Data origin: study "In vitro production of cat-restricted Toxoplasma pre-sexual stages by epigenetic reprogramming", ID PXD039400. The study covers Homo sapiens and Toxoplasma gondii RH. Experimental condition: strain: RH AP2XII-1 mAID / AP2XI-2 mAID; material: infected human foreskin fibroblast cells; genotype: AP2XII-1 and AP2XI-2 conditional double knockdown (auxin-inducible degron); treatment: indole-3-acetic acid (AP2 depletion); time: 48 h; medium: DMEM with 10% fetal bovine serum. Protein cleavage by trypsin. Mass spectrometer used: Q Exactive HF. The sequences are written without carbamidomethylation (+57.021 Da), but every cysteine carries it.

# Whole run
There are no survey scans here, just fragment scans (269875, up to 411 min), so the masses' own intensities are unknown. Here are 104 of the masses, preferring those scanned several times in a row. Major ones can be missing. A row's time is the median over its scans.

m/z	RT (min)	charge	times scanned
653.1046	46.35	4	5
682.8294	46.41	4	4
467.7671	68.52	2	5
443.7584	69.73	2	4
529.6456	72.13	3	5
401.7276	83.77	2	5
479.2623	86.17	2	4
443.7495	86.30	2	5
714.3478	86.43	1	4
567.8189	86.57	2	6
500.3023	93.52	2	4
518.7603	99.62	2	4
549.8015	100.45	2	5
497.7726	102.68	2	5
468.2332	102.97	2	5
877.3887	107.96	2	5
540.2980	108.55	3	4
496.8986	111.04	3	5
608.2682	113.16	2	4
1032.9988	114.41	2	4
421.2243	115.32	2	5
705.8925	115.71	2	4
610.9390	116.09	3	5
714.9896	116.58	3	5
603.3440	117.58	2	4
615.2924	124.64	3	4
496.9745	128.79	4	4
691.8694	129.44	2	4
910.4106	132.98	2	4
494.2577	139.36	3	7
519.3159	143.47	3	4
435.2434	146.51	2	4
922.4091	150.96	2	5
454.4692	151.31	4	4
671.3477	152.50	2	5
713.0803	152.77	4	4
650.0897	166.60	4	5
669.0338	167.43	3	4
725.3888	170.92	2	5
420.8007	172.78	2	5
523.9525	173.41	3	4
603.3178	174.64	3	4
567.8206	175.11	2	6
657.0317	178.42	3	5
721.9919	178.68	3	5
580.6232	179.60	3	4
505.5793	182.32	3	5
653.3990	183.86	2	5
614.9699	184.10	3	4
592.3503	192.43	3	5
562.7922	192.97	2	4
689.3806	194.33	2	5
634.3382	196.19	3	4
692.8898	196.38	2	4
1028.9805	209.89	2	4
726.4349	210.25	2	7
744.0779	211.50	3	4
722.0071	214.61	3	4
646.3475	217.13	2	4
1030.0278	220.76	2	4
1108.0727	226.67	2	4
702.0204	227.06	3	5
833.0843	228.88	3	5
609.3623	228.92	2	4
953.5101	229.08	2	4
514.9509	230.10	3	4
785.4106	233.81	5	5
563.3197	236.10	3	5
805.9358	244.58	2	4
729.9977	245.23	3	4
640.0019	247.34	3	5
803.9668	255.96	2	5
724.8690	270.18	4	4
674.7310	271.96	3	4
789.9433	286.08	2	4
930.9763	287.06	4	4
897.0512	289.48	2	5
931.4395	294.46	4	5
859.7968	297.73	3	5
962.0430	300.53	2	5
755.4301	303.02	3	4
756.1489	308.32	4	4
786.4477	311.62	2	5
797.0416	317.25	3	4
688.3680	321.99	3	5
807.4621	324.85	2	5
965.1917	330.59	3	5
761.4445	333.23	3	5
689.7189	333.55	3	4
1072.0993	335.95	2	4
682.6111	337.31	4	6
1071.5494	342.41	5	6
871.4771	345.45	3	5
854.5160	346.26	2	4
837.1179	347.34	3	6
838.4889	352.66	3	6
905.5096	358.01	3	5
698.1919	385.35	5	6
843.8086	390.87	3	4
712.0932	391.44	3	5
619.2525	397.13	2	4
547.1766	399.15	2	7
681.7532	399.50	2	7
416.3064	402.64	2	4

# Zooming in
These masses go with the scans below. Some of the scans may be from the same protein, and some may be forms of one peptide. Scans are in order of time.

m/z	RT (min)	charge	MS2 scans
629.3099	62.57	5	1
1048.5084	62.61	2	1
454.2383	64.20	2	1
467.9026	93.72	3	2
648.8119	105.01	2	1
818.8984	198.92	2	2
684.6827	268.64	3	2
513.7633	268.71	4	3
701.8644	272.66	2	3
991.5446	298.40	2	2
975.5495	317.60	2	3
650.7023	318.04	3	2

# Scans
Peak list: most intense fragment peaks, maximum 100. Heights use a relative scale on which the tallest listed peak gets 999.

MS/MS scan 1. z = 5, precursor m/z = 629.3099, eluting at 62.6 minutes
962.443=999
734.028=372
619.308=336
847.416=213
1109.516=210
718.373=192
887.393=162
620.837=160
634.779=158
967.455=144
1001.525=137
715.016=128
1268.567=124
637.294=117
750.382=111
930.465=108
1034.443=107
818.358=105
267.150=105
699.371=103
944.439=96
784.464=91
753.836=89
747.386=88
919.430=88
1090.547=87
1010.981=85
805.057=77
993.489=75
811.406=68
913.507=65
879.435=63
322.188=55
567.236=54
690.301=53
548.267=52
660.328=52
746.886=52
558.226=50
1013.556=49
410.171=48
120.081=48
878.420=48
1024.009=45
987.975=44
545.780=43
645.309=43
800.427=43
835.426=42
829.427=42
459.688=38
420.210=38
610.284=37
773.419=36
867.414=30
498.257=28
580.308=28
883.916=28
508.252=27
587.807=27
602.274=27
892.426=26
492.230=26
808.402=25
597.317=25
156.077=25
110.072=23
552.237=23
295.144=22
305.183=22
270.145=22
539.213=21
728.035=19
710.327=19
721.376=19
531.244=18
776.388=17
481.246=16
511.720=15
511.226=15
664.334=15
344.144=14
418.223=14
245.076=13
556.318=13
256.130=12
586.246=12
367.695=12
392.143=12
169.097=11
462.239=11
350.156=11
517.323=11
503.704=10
Match: VSTPGTLEVHTSPALQQQPHFHEEAAGHH
Est. probability: 90%
Labelled peaks: y1 at 156.077, y3 at 350.156, y5 at 492.230, y8 at 887.393, y9 at 1034.443, y10^2+ at 586.246, y11 at 1268.567, y11^2+ at 634.779, y17^2+ at 967.455, y17^3+ at 645.309, y18^2+ at 1010.981, y23^3+ at 867.414, y12-NH3^2+ at 690.301, y13-H2O^2+ at 753.836, y14-NH3^2+ at 818.358, b2-H2O at 169.097, b3-H2O at 270.145, imm H at 110.072, imm F at 120.081
Further peaks fit a co-eluting peptide: FFDEVAQDTGK (2+), giving b2 at 295.144, y3 at 305.183, b3 at 410.171, y4 at 420.210, b4 at 539.213, y5 at 548.267, y6 at 619.308, y7 at 718.373, y8 at 847.416, y9 at 962.443, y10 at 1109.516

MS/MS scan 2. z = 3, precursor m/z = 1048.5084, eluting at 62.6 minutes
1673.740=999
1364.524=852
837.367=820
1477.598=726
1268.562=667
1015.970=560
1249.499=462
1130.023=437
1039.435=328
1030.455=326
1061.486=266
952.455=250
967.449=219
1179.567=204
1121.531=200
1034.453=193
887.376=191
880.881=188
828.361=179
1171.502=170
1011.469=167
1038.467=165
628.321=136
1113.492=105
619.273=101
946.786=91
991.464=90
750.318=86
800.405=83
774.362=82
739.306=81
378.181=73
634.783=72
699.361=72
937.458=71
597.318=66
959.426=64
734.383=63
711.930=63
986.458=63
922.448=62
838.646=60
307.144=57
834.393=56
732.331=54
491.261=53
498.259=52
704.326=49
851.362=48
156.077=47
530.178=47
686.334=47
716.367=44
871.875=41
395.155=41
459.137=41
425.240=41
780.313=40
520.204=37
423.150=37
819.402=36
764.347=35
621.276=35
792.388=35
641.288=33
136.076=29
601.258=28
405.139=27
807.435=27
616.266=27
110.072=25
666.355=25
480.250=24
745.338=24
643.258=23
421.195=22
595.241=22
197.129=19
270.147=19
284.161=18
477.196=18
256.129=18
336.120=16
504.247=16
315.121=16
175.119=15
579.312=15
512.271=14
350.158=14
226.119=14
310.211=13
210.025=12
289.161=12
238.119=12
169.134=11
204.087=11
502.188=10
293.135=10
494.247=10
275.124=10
Match: VSTPGTLEVHTSPALQQQPHFHEEAAGHH as its M+1 isotope
Est. probability: 99%
Labelled peaks: y1 at 156.077, y2 at 293.135, y3 at 350.158, y4 at 421.195, y6 at 621.276, y7 at 750.318, y8 at 887.376, y9 at 1034.453, y10 at 1171.502, y11 at 1268.562, y11^2+ at 634.783, y17^2+ at 967.449, y19^2+ at 1061.486, y20^2+ at 1130.023, y21^2+ at 1179.567, y26^3+ at 952.455, y2-H2O at 275.124, y20-NH3^2+ at 1121.531, b3-H2O at 270.147, TPG-H2O internal at 238.119, TPG internal at 256.129, PGTLE internal at 498.259, PALQQQ internal at 666.355, imm H at 110.072

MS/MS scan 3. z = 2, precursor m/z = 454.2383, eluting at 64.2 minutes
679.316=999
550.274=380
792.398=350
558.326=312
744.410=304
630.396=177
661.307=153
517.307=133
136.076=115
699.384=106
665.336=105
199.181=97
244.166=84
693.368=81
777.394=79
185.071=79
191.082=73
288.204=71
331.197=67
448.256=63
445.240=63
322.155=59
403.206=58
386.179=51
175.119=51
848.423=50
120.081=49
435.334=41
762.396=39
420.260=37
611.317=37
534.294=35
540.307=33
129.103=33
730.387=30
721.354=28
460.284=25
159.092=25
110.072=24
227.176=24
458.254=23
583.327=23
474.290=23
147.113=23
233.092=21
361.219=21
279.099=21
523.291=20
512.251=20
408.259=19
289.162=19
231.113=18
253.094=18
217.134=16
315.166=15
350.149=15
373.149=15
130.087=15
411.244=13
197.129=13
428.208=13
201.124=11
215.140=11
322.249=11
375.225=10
Match: YWLNSPK
Est. probability: 99%
Labelled peaks: y1 at 147.113, y2 at 244.166, y3 at 331.197, y4 at 445.240, y5 at 558.326, y6 at 744.410, b2 at 350.149, y1-H2O at 129.103, y1-NH3 at 130.087, y4-NH3 at 428.208, y5-H2O at 540.307, a2 at 322.155, LNS internal at 315.166, imm Y at 136.076, imm W at 159.092

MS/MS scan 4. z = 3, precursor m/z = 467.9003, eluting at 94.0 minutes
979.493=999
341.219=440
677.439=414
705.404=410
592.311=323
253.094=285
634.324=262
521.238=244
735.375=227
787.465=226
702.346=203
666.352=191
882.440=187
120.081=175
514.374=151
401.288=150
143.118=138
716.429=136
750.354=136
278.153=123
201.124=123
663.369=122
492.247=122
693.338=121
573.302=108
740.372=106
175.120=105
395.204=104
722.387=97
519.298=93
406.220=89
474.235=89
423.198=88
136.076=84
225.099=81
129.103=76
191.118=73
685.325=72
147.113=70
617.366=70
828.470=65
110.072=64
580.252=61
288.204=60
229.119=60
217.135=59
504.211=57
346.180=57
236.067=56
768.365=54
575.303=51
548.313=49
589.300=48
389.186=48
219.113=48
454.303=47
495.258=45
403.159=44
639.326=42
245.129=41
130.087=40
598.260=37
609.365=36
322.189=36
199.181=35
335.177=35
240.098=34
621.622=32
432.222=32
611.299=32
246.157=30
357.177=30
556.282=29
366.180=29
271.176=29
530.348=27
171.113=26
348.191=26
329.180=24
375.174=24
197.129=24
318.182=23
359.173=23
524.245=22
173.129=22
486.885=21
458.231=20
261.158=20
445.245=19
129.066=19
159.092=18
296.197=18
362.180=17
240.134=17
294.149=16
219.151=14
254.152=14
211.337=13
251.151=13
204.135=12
Match: GLDHPFTLNEMK
Est. probability: 99%
Labelled peaks: y1 at 147.113, y2 at 278.153, y4 at 521.238, y5 at 634.324, y6 at 735.375, y7 at 882.440, y8 at 979.493, b2 at 171.113, b4 at 423.198, b7 at 768.365, y1-H2O at 129.103, y1-NH3 at 130.087, y3-H2O at 389.186, y4-NH3 at 504.211, b7-H2O at 750.354, b8-H2O^2+ at 432.222, a2 at 143.118, a4 at 395.204, a7 at 740.372, TLN internal at 329.180, LNE internal at 357.177, LDH internal at 366.180, PFTLN internal at 573.302, PFTLNE internal at 702.346, imm H at 110.072, imm F at 120.081

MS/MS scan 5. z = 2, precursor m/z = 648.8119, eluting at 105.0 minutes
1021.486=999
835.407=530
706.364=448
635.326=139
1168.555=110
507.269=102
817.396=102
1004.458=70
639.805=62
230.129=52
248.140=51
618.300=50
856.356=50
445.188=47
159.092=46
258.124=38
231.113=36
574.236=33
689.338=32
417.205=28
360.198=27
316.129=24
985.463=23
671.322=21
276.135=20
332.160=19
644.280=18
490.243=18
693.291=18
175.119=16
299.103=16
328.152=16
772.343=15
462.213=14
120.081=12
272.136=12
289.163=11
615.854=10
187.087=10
Match: QFWEAQFANR
Est. probability: 99%
Labelled peaks: y1 at 175.119, y2 at 289.163, y3 at 360.198, y4 at 507.269, y5 at 635.326, y6 at 706.364, y7 at 835.407, y8 at 1021.486, y9 at 1168.555, b2 at 276.135, b3 at 462.213, y2-NH3 at 272.136, y4-NH3 at 490.243, y5-NH3 at 618.300, y6-NH3 at 689.338, y7-H2O at 817.396, y8-NH3 at 1004.458, b2-H2O at 258.124, b3-NH3 at 445.188, b4-NH3 at 574.236, b5-H2O at 644.280, b6-H2O at 772.343, a2 at 248.140, p-H2O^2+ at 639.805, WE internal at 316.129, imm F at 120.081, imm W at 159.092

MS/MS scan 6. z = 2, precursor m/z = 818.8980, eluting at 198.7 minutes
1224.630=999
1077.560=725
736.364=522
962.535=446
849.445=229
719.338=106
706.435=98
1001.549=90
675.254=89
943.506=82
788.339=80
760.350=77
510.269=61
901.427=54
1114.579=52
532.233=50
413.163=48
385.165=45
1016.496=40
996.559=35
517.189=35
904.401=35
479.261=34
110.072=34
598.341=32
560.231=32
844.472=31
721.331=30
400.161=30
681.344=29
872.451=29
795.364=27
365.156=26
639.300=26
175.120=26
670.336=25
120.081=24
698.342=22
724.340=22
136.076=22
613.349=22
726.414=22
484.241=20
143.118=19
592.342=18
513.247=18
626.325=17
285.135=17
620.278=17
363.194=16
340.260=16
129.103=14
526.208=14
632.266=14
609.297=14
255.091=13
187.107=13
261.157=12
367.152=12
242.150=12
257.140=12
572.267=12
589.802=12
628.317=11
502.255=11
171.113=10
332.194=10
Match: no reliable match

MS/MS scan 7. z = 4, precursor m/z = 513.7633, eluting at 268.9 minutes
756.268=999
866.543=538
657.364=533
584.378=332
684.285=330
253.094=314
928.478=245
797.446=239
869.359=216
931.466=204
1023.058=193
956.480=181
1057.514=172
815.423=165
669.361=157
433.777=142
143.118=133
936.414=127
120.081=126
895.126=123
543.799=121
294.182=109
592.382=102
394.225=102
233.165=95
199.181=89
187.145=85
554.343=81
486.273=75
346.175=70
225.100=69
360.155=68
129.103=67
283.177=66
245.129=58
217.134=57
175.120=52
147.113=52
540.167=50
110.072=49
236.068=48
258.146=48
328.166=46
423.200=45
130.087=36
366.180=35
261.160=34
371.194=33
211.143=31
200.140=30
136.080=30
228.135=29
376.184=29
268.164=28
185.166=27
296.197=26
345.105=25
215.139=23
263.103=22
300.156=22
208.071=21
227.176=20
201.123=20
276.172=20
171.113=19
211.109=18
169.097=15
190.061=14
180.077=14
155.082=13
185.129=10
Relative to scan 4, this peptide measures about 650.35 Da heavier. The peaks in common include that scan's b2, b4 and y1.
Match: GLDHPFTLNEMKDFLFK
Est. probability: 99%
Labelled peaks: y1 at 147.113, y2 at 294.182, y5 at 669.361, y13^2+ at 815.423, b2 at 171.113, b4 at 423.200, y1-H2O at 129.103, y1-NH3 at 130.087, y2-H2O at 276.172, a2 at 143.118, a3 at 258.146, imm H at 110.072, imm F at 120.081

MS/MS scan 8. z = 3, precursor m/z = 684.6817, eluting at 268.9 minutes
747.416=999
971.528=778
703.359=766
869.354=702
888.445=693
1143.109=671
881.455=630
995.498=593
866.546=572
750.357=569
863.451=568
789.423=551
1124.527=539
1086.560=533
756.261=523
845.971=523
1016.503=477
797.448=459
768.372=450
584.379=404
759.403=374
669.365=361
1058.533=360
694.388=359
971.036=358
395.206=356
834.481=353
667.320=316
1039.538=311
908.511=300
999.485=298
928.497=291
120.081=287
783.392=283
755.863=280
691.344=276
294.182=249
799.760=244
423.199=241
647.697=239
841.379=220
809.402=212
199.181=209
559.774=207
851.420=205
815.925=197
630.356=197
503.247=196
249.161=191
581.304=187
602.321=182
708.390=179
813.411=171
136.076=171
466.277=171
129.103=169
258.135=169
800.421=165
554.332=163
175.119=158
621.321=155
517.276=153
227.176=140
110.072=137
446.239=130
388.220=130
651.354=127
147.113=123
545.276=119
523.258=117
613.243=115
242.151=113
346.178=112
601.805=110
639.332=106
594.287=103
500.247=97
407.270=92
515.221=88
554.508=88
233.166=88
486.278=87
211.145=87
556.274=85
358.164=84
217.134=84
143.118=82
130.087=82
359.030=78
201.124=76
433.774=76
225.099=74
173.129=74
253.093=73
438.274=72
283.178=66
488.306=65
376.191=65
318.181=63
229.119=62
Same neutral mass as scan 7, at another charge and at about the same time. The peaks in common include that scan's b4, y1, y2 and y5.
Match: GLDHPFTLNEMKDFLFK
Est. probability: 99%
Labelled peaks: y1 at 147.113, y2 at 294.182, y3 at 407.270, y4 at 554.332, y5 at 669.365, y6 at 797.448, y7 at 928.497, b4 at 423.199, b6 at 667.320, b7 at 768.372, b8 at 881.455, b9 at 995.498, b10 at 1124.527, y1-H2O at 129.103, y1-NH3 at 130.087, y5-H2O at 651.354, y8-H2O at 1039.538, b7-H2O at 750.357, b8-H2O at 863.451, a2 at 143.118, a4 at 395.206, PFT internal at 346.178, DFLF internal at 523.258, imm H at 110.072, imm F at 120.081

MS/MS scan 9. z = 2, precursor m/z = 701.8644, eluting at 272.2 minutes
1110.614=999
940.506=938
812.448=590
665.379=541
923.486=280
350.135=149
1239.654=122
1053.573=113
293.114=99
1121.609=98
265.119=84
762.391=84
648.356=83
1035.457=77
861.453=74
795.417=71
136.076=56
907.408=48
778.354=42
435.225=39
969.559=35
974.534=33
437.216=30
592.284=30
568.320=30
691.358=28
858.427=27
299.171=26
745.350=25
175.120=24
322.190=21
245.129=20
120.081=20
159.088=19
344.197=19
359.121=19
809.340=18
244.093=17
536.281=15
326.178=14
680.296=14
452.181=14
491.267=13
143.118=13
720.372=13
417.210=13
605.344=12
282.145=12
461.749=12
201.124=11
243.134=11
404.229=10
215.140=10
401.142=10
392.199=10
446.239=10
Match: YEGIQFPFVFR
Est. probability: 99%
Labelled peaks: y1 at 175.120, y2 at 322.190, y4 at 568.320, y5 at 665.379, y6 at 812.448, y7 at 940.506, y9 at 1110.614, y10 at 1239.654, b2 at 293.114, b3 at 350.135, y3-NH3 at 404.229, y5-NH3 at 648.356, y6-NH3 at 795.417, y7-NH3 at 923.486, a2 at 265.119, FP internal at 245.129, GIQ internal at 299.171, PFV internal at 344.197, FPF internal at 392.199, GIQF internal at 446.239, FPFV internal at 491.267, imm F at 120.081, imm Y at 136.076

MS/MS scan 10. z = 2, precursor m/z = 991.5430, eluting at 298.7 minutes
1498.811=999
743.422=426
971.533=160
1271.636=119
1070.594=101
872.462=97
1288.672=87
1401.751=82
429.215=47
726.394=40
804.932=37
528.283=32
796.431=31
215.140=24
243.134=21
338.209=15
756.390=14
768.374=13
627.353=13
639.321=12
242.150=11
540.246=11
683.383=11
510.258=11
Match: EILQPLW[+31.9898]VVEPPNFLR
Est. probability: 90%
Labelled peaks: y6 at 743.422, y7 at 872.462, y8 at 971.533, y9 at 1070.594, y10 at 1288.672, y11 at 1401.751, y12 at 1498.811, b2 at 243.134, y6-NH3 at 726.394, y10-NH3 at 1271.636, y13-H2O^2+ at 804.932, b3-H2O at 338.209, a2 at 215.140, LQ internal at 242.150, PLW[+31.9898] internal at 429.215, PLW[+31.9898]V internal at 528.283, PLW[+31.9898]VV internal at 627.353, PLW[+31.9898]VVE internal at 756.390

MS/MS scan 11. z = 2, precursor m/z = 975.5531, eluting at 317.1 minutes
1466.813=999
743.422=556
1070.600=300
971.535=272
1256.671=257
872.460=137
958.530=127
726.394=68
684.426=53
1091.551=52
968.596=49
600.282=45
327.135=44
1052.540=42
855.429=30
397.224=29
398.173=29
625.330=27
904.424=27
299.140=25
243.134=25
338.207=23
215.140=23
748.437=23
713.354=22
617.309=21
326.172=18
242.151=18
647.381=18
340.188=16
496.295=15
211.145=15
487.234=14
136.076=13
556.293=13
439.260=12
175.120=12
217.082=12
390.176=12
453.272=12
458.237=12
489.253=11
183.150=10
Relative to scan 10, the neutral mass is about 31.98 Da lighter. Shared peaks include scan 10's b2, y6, y7, y8 and y9. Shifted by that mass: scan 10's y10 to 1256.671, y12 to 1466.813.
Match: EILQPLWVVEPPNFLR
Est. probability: 99%
Labelled peaks: y1 at 175.120, y6 at 743.422, y7 at 872.460, y8 at 971.535, y9 at 1070.600, y10 at 1256.671, y12 at 1466.813, b2 at 243.134, y6-NH3 at 726.394, y7-NH3 at 855.429, b3-H2O at 338.207, a2 at 215.140, PL-CO internal at 183.150, PL internal at 211.145, LQ internal at 242.151, VEP internal at 326.172, PLW internal at 397.224, PLWV internal at 496.295

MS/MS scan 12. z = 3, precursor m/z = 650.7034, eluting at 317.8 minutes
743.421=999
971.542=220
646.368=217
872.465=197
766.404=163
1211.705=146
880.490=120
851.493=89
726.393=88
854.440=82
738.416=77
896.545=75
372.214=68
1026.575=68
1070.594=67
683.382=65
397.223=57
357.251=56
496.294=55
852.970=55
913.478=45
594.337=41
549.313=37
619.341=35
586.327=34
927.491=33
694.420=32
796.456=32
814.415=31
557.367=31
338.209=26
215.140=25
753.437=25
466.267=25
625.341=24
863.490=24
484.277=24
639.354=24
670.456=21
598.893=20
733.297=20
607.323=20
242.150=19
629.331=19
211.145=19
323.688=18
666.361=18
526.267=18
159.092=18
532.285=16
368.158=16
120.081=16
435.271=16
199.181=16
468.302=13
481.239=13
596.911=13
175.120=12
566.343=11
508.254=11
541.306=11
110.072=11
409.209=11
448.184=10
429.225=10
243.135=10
The same neutral mass as scan 11, at another charge. Recurring here: that scan's b2, y1, y6, y7, y8 and y9.
Match: EILQPLWVVEPPNFLR
Est. probability: 99%
Labelled peaks: y1 at 175.120, y3 at 435.271, y4 at 549.313, y5 at 646.368, y5^2+ at 323.688, y6 at 743.421, y6^2+ at 372.214, y7 at 872.465, y8 at 971.542, y9 at 1070.594, b2 at 243.135, b4 at 484.277, b6 at 694.420, b7 at 880.490, y4-NH3 at 532.285, y6-NH3 at 726.393, b3-H2O at 338.209, b4-H2O at 466.267, a2 at 215.140, PL internal at 211.145, LQ internal at 242.150, PLW internal at 397.223, PLWV internal at 496.294, imm F at 120.081, imm W at 159.092
Further peaks fit a co-eluting peptide: LLTEHLGYLVLHPAFPEISLPIK (4+), giving y3 at 357.251, y5 at 557.367, y8 at 896.545, b8 at 927.491, y11 at 1211.705

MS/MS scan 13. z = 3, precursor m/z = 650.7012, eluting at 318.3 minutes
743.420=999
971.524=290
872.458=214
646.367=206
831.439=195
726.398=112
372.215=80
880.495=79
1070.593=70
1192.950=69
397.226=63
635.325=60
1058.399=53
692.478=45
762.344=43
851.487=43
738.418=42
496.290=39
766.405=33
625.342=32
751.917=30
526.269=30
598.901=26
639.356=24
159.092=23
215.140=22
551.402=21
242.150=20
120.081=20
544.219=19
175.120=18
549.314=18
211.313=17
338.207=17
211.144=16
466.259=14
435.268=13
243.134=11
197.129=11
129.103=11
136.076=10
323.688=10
Same precursor as scan 12. Recurring here: scan 12's y4, y5, y5^2+, y6, y6^2+, y7, y8 and y9.
Match: EILQPLWVVEPPNFLR
Est. probability: 99%
Labelled peaks: y1 at 175.120, y3 at 435.268, y4 at 549.314, y5 at 646.367, y5^2+ at 323.688, y6 at 743.420, y6^2+ at 372.215, y7 at 872.458, y8 at 971.524, y9 at 1070.593, b2 at 243.134, b7 at 880.495, y6-NH3 at 726.398, b3-H2O at 338.207, b4-H2O at 466.259, a2 at 215.140, PL internal at 211.144, LQ internal at 242.150, PLW internal at 397.226, PLWV internal at 496.290, imm F at 120.081, imm W at 159.092

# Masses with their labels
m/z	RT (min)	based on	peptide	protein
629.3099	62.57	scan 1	VSTPGTLEVHTSPALQQQPHFHEEAAGHH	Putative transmembrane protein (B9QE60)
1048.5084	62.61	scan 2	VSTPGTLEVHTSPALQQQPHFHEEAAGHH as its M+1 isotope	Putative transmembrane protein (B9QE60)
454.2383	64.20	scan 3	YWLNSPK	Putative transmembrane protein (B9QE60)
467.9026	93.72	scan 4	GLDHPFTLNEMK	Putative transmembrane protein (B9QE60)
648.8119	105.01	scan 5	QFWEAQFANR	Putative transmembrane protein (B9QE60)
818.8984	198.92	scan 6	unknown	-
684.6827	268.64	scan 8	GLDHPFTLNEMKDFLFK	Putative transmembrane protein (B9QE60)
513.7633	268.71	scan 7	GLDHPFTLNEMKDFLFK	Putative transmembrane protein (B9QE60)
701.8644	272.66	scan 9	YEGIQFPFVFR	Putative transmembrane protein (B9QE60)
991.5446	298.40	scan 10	EILQPLW[+31.9898]VVEPPNFLR	Putative transmembrane protein (B9QE60)
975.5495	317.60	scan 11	EILQPLWVVEPPNFLR	Putative transmembrane protein (B9QE60)
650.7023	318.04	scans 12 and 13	EILQPLWVVEPPNFLR	Putative transmembrane protein (B9QE60)

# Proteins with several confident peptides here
- Scans 1, 2, 3, 4, 5, 7, 8, 9, 10, 11, 12 and 13: 7 peptides of Putative transmembrane protein (BN1205_083770, B9QE60, Toxoplasma gondii). These scans cover residues 57-72, 78-87, 123-129, 160-176, 186-196 and 201-229 of its 229 residues.